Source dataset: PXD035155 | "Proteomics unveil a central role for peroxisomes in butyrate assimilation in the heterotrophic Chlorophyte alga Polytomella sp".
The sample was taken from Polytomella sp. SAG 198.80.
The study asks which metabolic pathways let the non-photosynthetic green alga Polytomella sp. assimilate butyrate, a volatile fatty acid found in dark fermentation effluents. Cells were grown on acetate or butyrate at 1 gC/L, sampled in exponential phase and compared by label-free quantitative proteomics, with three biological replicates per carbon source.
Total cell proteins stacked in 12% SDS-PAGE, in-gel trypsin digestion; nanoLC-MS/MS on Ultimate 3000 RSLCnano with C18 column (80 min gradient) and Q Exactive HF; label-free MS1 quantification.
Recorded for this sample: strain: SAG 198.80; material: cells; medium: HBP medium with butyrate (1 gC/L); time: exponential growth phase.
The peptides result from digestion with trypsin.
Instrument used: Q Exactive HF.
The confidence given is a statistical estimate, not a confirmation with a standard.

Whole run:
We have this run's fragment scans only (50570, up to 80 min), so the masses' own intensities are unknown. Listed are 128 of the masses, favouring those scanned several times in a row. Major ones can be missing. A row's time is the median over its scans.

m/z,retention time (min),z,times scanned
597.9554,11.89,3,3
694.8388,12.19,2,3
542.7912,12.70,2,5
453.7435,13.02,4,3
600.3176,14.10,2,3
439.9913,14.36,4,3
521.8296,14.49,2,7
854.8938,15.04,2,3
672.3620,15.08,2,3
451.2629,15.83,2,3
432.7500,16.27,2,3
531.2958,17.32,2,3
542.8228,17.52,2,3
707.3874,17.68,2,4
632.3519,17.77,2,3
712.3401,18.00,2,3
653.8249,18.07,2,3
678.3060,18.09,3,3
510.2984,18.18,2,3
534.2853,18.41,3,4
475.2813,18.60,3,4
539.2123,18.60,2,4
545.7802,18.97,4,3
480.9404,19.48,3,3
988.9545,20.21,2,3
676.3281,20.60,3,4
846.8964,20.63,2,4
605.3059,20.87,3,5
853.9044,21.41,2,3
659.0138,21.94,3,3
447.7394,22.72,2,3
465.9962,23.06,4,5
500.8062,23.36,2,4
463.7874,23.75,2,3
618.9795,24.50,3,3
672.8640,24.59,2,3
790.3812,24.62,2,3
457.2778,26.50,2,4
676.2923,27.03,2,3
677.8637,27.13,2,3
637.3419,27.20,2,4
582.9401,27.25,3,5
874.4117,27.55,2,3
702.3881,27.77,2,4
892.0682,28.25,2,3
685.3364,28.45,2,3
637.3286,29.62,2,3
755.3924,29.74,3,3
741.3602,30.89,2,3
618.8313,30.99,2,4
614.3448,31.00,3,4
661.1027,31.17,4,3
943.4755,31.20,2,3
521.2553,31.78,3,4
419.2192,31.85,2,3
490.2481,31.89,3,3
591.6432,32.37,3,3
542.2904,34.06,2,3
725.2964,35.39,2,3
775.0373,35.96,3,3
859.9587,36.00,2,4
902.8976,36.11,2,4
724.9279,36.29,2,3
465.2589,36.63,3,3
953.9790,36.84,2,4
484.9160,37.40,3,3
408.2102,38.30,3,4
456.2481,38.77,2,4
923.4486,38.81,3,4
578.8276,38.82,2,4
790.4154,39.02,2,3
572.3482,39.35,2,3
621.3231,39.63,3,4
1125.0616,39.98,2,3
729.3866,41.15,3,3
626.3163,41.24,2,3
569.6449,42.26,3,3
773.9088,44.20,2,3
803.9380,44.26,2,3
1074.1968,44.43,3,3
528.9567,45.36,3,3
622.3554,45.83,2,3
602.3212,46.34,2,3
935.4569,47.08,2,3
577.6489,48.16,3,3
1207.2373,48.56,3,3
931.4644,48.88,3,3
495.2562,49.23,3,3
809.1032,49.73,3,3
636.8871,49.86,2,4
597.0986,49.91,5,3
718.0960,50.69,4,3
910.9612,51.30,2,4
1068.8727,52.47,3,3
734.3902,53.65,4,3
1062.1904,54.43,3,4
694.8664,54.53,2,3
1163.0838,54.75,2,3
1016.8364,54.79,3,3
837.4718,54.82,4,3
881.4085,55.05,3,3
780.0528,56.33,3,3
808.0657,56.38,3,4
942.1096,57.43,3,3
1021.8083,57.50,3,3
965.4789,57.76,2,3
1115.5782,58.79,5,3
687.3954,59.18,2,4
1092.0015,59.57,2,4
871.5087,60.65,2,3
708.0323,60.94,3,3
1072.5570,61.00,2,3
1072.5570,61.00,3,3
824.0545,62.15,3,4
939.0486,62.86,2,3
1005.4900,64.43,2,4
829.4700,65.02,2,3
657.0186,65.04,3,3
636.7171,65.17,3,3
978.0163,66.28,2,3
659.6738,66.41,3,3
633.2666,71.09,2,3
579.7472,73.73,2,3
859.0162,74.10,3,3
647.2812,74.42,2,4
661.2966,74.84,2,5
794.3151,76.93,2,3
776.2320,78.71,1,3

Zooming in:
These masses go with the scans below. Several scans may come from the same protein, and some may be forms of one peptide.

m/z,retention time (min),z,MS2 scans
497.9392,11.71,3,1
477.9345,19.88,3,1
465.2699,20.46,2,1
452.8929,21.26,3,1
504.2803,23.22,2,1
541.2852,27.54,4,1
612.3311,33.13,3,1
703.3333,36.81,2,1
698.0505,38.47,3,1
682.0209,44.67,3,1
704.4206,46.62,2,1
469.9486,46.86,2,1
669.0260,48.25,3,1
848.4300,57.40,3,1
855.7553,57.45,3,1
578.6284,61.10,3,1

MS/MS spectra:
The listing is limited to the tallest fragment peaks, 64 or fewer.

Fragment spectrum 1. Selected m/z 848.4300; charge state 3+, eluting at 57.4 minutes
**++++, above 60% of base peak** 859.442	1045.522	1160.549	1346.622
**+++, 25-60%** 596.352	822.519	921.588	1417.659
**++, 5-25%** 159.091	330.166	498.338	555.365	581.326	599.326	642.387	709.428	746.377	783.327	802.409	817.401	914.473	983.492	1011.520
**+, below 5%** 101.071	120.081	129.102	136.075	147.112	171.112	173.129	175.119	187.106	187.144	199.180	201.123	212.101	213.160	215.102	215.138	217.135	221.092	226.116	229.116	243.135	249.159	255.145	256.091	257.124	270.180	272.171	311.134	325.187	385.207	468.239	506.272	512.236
Ion assignments: 175.119: y1 +R, 498.338: y4 +PIL, 555.365: y5 +G, 642.387: y6 +S, 802.409: y7 +C[+57.0215], 859.442: y8 +G, 1045.522: y9 +W, 1160.549: y10 +D, 1346.622: y11 +W, 1417.659: y12 +A, 215.138: b2 +TI, 330.166: b3 +D, 468.239: b5-H2O, 581.326: b6-H2O, 187.144: a2, 171.112: int(GL), 173.129: int(VT-CO), 187.106: int(DV-CO), 201.123: int(VT), 213.160: int(LV), 215.102: int(DV), 229.116: int(ID), 257.124: int(QQ), 270.180: int(VGL), 385.207: int(IDVG), 101.071: immonium Q, 159.091: immonium W
Peptide call: TIDVGLVTAQQAWDWGC[+57.0215]SGPILR
Probability: 99%

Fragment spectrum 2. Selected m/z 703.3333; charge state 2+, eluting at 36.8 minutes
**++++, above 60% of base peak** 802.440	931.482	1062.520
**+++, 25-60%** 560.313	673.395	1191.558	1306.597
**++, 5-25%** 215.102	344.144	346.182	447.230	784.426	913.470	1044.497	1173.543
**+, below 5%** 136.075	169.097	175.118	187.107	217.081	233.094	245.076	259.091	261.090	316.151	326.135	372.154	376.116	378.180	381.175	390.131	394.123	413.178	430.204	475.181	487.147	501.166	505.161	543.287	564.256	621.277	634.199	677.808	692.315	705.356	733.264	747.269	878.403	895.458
Ion assignments: 175.118: y1 +R, 346.182: y3 +GN, 447.230: y4 +T, 560.313: y5 +L, 673.395: y6 +L, 802.440: y7 +E, 931.482: y8 +E, 1062.520: y9 +M, 1191.558: y10 +E, 1306.597: y11 +D, 215.102: b2 +VD, 344.144: b3 +E, 475.181: b4 +M, 733.264: b6 +EE, 430.204: y4-NH3, 543.287: y5-NH3, 784.426: y7-H2O, 913.470: y8-H2O, 1173.543: y10-H2O, 326.135: b3-H2O, 187.107: a2, 316.151: a3, 217.081: int(DE-CO), 233.094: int(EM-CO), 245.076: int(DE), 259.091: int(EE), 261.090: int(EM), 376.116: int(DEM), 390.131: int(EME), 505.161: int(DEME)
Peptide call: VDEMEELLTGNR
Probability: 99%

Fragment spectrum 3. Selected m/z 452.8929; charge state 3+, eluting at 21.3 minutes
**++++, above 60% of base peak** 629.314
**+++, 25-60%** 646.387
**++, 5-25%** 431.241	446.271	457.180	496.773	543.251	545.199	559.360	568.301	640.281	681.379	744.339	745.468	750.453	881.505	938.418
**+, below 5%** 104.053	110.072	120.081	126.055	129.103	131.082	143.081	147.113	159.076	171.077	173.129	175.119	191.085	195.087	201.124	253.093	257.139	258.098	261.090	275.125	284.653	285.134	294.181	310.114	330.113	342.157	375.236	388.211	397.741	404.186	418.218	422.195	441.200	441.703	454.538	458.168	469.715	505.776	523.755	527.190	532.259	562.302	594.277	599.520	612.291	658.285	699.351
Ion assignments: 147.113: y1 +K, 294.181: y2 +F, 431.241: y3 +H, 568.301: y4 +H, 284.653: y4++, 681.379: y5 +I, 397.741: y6++ +L, 881.505: y7 +S, 505.776: y8++ +E, 532.259: b9++, 129.103: y1-H2O, 496.773: y8-H2O++, 330.113: b3-NH3, 458.168: b4-H2O, 545.199: b5-H2O, 658.285: b6-H2O, 388.211: int(IHH), 422.195: int(HHF), 104.053: immonium M, 110.072: immonium H, 120.081: immonium F
Peptide call: QSMESLIHHFK
Probability: 90%

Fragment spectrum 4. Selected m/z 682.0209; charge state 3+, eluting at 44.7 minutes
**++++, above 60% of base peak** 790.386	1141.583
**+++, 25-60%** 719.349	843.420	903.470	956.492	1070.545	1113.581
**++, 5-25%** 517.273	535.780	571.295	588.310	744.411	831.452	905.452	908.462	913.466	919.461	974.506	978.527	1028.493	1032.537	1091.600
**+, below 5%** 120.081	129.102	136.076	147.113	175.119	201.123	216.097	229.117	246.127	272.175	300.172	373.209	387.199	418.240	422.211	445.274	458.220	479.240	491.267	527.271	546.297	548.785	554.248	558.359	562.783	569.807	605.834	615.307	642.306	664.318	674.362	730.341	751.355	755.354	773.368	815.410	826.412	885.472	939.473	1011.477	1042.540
Ion assignments: 175.119: y1 +R, 517.273: y4 +NEV, 588.310: y5 +A, 719.349: y6 +M, 790.386: y7 +A, 903.470: y8 +L, 974.506: y9 +A, 229.117: b2 +LD, 843.420: b7, 422.211: b7++, 1070.545: b9 +IN, 535.780: b9++, 1141.583: b10 +A, 571.295: b10++, 479.240: y9-NH3++, 939.473: b8-NH3, 562.783: b10-NH3++, 201.123: a2, 1113.581: a10
Peptide call: LDSIREEINALAMANEVR
Probability: 99%

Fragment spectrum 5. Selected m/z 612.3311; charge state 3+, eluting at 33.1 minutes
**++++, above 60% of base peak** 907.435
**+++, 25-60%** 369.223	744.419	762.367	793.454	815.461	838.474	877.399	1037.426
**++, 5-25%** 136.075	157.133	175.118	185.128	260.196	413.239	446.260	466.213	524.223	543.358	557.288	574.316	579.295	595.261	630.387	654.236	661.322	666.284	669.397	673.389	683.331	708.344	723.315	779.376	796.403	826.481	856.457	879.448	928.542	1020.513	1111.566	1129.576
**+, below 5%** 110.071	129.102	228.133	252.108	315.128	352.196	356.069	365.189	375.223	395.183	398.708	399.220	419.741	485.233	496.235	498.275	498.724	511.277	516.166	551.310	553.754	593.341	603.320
Ion assignments: 260.196: y2 +LK, 375.223: y3 +D, 446.260: y4 +A, 574.316: y5 +Q, 673.389: y6 +V, 744.419: y7 +A, 815.461: y8 +A, 928.542: y9 +I, 185.128: b2 +LA, 579.295: b5 +AWH, 708.344: b6 +E, 779.376: b7 +A, 907.435: b8 +Q, 1020.513: b9 +I, 129.102: y1-H2O, 557.288: y5-NH3, 157.133: a2, 551.310: a5, 879.448: a8, 228.133: int(VQ), 315.128: int(QAD), 395.183: int(AWH), 524.223: int(AWHE), 110.071: immonium H
Peptide call: LAAWHEAQIAAVQADLK
Probability: 99%

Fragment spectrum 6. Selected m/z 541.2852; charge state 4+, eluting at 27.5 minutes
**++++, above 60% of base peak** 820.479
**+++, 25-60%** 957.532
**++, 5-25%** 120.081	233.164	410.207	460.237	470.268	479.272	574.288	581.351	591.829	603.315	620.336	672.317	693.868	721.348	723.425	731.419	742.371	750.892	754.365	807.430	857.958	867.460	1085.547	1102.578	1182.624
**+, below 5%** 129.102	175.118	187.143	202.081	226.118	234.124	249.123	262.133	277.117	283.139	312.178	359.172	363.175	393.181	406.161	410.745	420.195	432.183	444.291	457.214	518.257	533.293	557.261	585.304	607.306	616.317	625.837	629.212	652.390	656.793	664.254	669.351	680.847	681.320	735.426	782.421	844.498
Ion assignments: 175.118: y1 +R, 444.291: y4 +GVL, 581.351: y5 +H, 652.390: y6 +A, 723.425: y7 +A, 820.479: y8 +P, 410.745: y8++, 957.532: y9 +H, 479.272: y9++, 591.829: y11++ +PQ, 620.336: y12++ +G, 693.868: y13++ +F, 750.892: y14++ +N, 807.430: y15++ +I, 857.958: y16++ +T, 742.371: y14-NH3++, 283.139: b3-H2O, 202.081: int(SN), 226.118: int(PQ), 249.123: int(FT), 363.175: int(PQH), 420.195: int(GPQH), 120.081: immonium F
Peptide call: VSNFTINFGPQHPAAHGVLR
Probability: 99%
Further peaks fit a co-eluting peptide: IFEEEEIKPIMDK (3+, m/z 540.94): 393.181: y3, 603.315: y5, 844.498: y7, 1102.578: y9

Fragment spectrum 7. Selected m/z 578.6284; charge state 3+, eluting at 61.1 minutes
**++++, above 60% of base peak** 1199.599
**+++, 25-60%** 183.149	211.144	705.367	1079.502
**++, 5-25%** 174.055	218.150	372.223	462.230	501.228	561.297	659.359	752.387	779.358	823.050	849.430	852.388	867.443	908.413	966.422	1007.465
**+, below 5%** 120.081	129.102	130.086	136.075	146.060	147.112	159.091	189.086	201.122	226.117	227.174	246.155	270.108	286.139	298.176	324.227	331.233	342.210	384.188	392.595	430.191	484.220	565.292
Ion assignments: 246.155: y2 +AR, 462.230: y4 +SE, 561.297: y5 +V, 779.358: y6 +W[+31.9898], 908.413: y7 +E, 1007.465: y8 +V, 430.191: b5, 501.228: b6 +A, 270.108: b3-H2O, 189.086: a2, 159.091: immonium W
Peptide call: DTAAAALLVEW[+31.9898]VSEAR
Probability: 90%

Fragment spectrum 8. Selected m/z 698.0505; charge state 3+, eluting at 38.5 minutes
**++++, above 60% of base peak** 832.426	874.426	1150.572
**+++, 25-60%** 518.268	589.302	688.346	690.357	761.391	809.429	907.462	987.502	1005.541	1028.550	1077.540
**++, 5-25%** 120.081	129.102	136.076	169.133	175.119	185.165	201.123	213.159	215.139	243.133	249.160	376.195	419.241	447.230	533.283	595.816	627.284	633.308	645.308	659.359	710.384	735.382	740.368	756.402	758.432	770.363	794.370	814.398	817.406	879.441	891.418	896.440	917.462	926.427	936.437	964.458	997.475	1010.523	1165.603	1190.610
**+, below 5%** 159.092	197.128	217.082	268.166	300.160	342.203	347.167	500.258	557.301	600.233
Ion assignments: 175.119: y1 +R, 376.195: y3 +SN, 447.230: y4 +A, 518.268: y5 +A, 589.302: y6 +A, 690.357: y7 +T, 761.391: y8 +A, 832.426: y9 +A, 1028.550: y11 +PV, 213.159: b2 +VL, 500.258: y5-H2O, 185.165: a2, 268.166: int(GPL)
Peptide call: VLLEGPTGPLSPVAATAAASNR
Probability: 90%

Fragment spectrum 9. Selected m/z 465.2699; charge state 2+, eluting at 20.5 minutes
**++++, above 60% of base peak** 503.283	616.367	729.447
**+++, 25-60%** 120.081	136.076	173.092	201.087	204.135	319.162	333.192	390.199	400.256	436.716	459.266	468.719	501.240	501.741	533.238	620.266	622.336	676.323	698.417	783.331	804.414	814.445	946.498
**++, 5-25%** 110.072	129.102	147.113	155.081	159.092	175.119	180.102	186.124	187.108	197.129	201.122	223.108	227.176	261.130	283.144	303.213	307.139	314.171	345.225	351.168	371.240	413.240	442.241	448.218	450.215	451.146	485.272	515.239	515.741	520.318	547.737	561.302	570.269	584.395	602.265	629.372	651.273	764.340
Ion assignments: 147.113: y1 +K, 204.135: y2 +G, 319.162: y3 +D, 390.199: y4 +A, 503.283: y5 +L, 616.367: y6 +L, 729.447: y7 +L, 201.087: b2 +AE, 314.171: b3 +L, 129.102: y1-H2O, 186.124: y2-H2O, 187.108: y2-NH3, 485.272: y5-H2O, 173.092: a2, 413.240: int(LLAD)
Peptide call: AELLLADGK
Probability: 99%

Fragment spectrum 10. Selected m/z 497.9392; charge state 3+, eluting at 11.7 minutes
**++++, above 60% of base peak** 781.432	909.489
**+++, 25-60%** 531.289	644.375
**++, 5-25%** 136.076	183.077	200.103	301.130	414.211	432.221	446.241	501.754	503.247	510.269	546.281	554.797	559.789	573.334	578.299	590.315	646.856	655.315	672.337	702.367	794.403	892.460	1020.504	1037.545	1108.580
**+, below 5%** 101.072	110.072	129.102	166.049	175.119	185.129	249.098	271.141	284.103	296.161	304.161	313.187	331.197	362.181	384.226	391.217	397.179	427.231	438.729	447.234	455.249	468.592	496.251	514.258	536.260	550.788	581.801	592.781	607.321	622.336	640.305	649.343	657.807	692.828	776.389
Ion assignments: 175.119: y1 +R, 304.161: y2 +E, 432.221: y3 +Q, 531.289: y4 +V, 644.375: y5 +L, 781.432: y6 +H, 391.217: y6++, 909.489: y7 +Q, 455.249: y7++, 1037.545: y8 +Q, 1108.580: y9 +A, 554.797: y9++, 590.315: y10++ +A, 646.856: y11++ +L, 200.103: b2 +AQ, 313.187: b3 +L, 384.226: b4 +A, 414.211: y3-H2O, 514.258: y4-NH3, 892.460: y7-NH3, 446.241: y7-H2O++, 510.269: y8-H2O++, 546.281: y9-NH3++, 581.801: y10-NH3++, 702.367: y12-NH3++, 183.077: b2-NH3, 296.161: b3-NH3, 185.129: int(LA), 271.141: int(AAQ), 101.072: immonium Q, 110.072: immonium H
Peptide call: AQLAAQQHLVQER
Probability: 99%

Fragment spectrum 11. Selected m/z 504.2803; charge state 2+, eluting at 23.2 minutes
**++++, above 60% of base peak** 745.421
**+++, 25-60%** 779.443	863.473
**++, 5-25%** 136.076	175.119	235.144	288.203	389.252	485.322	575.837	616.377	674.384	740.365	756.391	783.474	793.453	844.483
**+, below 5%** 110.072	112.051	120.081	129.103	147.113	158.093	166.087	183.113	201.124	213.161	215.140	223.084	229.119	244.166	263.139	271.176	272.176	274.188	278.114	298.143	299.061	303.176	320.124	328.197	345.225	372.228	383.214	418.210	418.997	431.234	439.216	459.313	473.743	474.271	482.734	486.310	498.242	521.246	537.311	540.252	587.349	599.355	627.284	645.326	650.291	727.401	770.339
Ion assignments: 175.119: y1 +R, 288.203: y2 +L, 345.225: y3 +G, 474.271: y4 +E, 587.349: y5 +L, 674.384: y6 +S, 745.421: y7 +A, 844.483: y8 +V, 263.139: b2 +YV, 158.093: y1-NH3, 271.176: y2-NH3, 328.197: y3-NH3, 645.326: b6-H2O, 235.144: a2, 183.113: int(SL-H2O), 201.124: int(SL), 136.076: immonium Y
Peptide call: YVASLEGLR
Probability: 99%

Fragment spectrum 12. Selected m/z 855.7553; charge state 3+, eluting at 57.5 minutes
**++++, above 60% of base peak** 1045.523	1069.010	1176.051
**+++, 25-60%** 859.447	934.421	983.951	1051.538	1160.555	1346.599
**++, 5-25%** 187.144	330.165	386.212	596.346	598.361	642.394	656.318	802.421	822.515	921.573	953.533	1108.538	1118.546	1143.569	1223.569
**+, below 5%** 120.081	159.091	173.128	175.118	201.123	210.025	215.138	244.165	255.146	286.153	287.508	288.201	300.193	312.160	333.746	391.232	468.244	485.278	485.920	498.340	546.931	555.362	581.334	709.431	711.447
Relative to scan 1, the neutral mass is about 21.98 Da heavier. The peaks in common include that scan's b3, y1, y4, y5, y6, y7, y8 and y9.
Ion assignments: 175.118: y1 +R, 288.201: y2 +L, 498.340: y4 +PI, 555.362: y5 +G, 642.394: y6 +S, 802.421: y7 +C[+57.0215], 859.447: y8 +G, 1045.523: y9 +W, 934.421: y16++, 983.951: y17++ +V, 1069.010: y19++ +GL, 1118.546: y20++ +V, 1176.051: y21++ +D, 215.138: b2 +TI, 330.165: b3 +D, 312.160: b3-H2O, 468.244: b5-H2O, 581.334: b6-H2O, 187.144: a2, 173.128: int(VT-CO), 201.123: int(VT), 159.091: immonium W
Peptide call: TIDVGLVTAQQAWDWGC[+57.0215]SGPILR plus a sodium ion in place of a proton (+21.982 Da), site not determined
Probability: 90%

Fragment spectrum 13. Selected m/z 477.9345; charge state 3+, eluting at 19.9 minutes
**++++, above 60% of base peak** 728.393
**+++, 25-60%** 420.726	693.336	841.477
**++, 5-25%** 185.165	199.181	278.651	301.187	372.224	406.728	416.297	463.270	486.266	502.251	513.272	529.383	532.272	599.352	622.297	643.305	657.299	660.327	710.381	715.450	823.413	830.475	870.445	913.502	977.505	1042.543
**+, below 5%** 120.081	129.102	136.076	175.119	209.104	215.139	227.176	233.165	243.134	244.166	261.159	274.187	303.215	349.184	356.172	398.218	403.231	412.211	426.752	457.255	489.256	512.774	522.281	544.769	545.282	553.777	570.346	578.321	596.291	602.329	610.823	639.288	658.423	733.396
Ion assignments: 175.119: y1 +R, 303.215: y2 +K, 416.297: y3 +I, 529.383: y4 +I, 658.423: y5 +E, 715.450: y6 +G, 830.475: y7 +D, 977.505: y8 +M[+15.9949], 489.256: y8++, 553.777: y9++ +E, 602.329: b5, 406.728: y7-H2O++, 544.769: y9-H2O++, 185.165: a2
Peptide call: LVLEM[+15.9949]DGEIIKR
Probability: 99%
Further peaks fit a co-eluting peptide: LLELNAGPK (2+, m/z 477.79): 227.176: b2, 244.166: y2, 301.187: y3, 372.224: y4, 486.266: y5, 599.352: y6, 728.393: y7, 841.477: y8

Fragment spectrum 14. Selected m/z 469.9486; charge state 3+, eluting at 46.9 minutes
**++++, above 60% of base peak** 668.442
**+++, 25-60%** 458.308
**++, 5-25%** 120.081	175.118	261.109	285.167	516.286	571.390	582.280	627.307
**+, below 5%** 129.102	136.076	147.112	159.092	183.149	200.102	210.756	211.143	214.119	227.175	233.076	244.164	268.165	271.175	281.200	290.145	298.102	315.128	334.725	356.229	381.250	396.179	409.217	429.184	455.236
Ion assignments: 175.118: y1 +R, 458.308: y4 +GLL, 571.390: y5 +I, 668.442: y6 +P, 334.725: y6++, 214.119: b3 +VGG, 627.307: b7, 271.175: y2-NH3, 129.102: a2, 183.149: int(LP-CO), 200.102: int(AQ), 211.143: int(LP), 227.175: int(LL), 268.165: int(PIG), 315.128: int(AQD), 381.250: int(LPIG)
Peptide call: VGGVAQDLPIGLLR
Probability: 90%

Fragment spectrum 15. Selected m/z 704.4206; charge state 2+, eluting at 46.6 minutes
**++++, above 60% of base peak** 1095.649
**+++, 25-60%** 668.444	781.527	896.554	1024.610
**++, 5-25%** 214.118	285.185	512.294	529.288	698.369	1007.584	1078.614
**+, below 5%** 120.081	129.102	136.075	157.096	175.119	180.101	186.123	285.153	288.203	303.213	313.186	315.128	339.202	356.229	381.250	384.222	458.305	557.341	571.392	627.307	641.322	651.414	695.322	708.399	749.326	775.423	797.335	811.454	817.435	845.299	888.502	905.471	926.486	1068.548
Same neutral mass as scan 14, at another charge and at about the same time. Shared peaks include scan 14's b3, b7, y1, y4, y5 and y6.
Ion assignments: 175.119: y1 +R, 288.203: y2 +L, 458.305: y4 +GL, 571.392: y5 +I, 668.444: y6 +P, 781.527: y7 +L, 896.554: y8 +D, 1024.610: y9 +Q, 1095.649: y10 +A, 157.096: b2 +VG, 214.118: b3 +G, 313.186: b4 +V, 384.222: b5 +A, 627.307: b7 +QD, 651.414: y6-NH3, 1007.584: y9-NH3, 1078.614: y10-NH3, 129.102: a2, 186.123: a3, 356.229: a5, 285.153: int(GGVA), 315.128: int(AQD), 381.250: int(LPIG)
Peptide call: VGGVAQDLPIGLLR
Probability: 99%

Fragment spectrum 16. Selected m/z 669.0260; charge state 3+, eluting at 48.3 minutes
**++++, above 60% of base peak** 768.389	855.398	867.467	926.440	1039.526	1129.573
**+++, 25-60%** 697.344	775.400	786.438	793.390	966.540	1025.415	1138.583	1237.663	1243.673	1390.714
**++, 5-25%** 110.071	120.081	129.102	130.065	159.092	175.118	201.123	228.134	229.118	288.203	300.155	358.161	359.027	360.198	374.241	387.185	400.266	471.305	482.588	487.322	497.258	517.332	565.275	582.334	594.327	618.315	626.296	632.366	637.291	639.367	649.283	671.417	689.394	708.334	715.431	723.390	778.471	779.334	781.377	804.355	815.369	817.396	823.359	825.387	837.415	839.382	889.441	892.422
Ion assignments: 175.118: y1 +R, 360.198: y4 +AGG, 497.258: y5 +H, 626.296: y6 +E, 697.344: y7 +A, 855.398: y9 +SA, 926.440: y10 +A, 1039.526: y11 +L, 1138.583: y12 +V, 1237.663: y13 +V, 723.390: y15++ +HA, 229.118: b2 +DL, 300.155: b3 +A, 867.467: b8, 966.540: b9 +V, 201.123: a2, 110.071: immonium H, 120.081: immonium F
Peptide call: DLAFLHAVVLASAAEHAGGR
Probability: 99%

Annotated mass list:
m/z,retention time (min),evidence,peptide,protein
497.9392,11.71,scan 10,AQLAAQQHLVQER,MICOS complex subunit MIC60 (A0A6U0VF67)
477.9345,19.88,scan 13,LVLEM[+15.9949]DGEIIKR,NADH dehydrogenase subunit 7 (A0A7S0VKR5)
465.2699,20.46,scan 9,AELLLADGK,MICOS complex subunit MIC60 (A0A6U0VF67)
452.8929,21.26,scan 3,QSMESLIHHFK,NADH dehydrogenase subunit 7 (A0A7S0VKR5)
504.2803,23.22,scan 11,YVASLEGLR,Stalled ribosome sensor GCN1-like HEAT repeats region domain-containing protein (A0A7S0YBW0)
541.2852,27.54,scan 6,VSNFTINFGPQHPAAHGVLR,NADH dehydrogenase subunit 7 (A0A7S0VKR5)
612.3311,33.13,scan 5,LAAWHEAQIAAVQADLK,MICOS complex subunit MIC60 (A0A6U0VF67)
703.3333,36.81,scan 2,VDEMEELLTGNR,NADH dehydrogenase subunit 7 (A0A7S0VKR5)
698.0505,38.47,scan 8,VLLEGPTGPLSPVAATAAASNR,Stalled ribosome sensor GCN1-like HEAT repeats region domain-containing protein (A0A7S0YBW0)
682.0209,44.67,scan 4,LDSIREEINALAMANEVR,MICOS complex subunit MIC60 (A0A6U0VF67)
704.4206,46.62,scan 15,VGGVAQDLPIGLLR,NADH dehydrogenase subunit 7 (A0A7S0VKR5)
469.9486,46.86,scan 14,VGGVAQDLPIGLLR,NADH dehydrogenase subunit 7 (A0A7S0VKR5)
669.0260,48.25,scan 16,DLAFLHAVVLASAAEHAGGR,Stalled ribosome sensor GCN1-like HEAT repeats region domain-containing protein (A0A7S0YBW0)
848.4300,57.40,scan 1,TIDVGLVTAQQAWDWGC[+57.0215]SGPILR,NADH dehydrogenase subunit 7 (A0A7S0VKR5)
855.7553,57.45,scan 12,"TIDVGLVTAQQAWDWGC[+57.0215]SGPILR plus a sodium ion in place of a proton (+21.982 Da), site not determined",NADH dehydrogenase subunit 7 (A0A7S0VKR5)
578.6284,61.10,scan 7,DTAAAALLVEW[+31.9898]VSEAR,MICOS complex subunit MIC60 (A0A6U0VF67)

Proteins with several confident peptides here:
- Scans 1, 2, 3, 6, 12, 13, 14 and 15: 6 peptides of NADH dehydrogenase subunit 7 (PPAR00522_LOCUS17331, A0A7S0VKR5, Polytomella parva). These scans cover residues 74-105, 226-239, 252-263, 269-291 and 370-380 of its 460 residues.
- Scans 4, 5, 7, 9 and 10: 5 peptides of MICOS complex subunit MIC60 (PPAR00522_LOCUS10287, A0A6U0VF67, Polytomella parva). These scans cover residues 126-142, 188-200, 207-224, 357-365 and 379-394 of its 420 residues.
- Scans 8, 11 and 16: 3 peptides of Stalled ribosome sensor GCN1-like HEAT repeats region domain-containing protein (PPAR00522_LOCUS4136, A0A7S0YBW0, Polytomella parva). These scans cover residues 380-388 and 943-984 of its 1078 residues.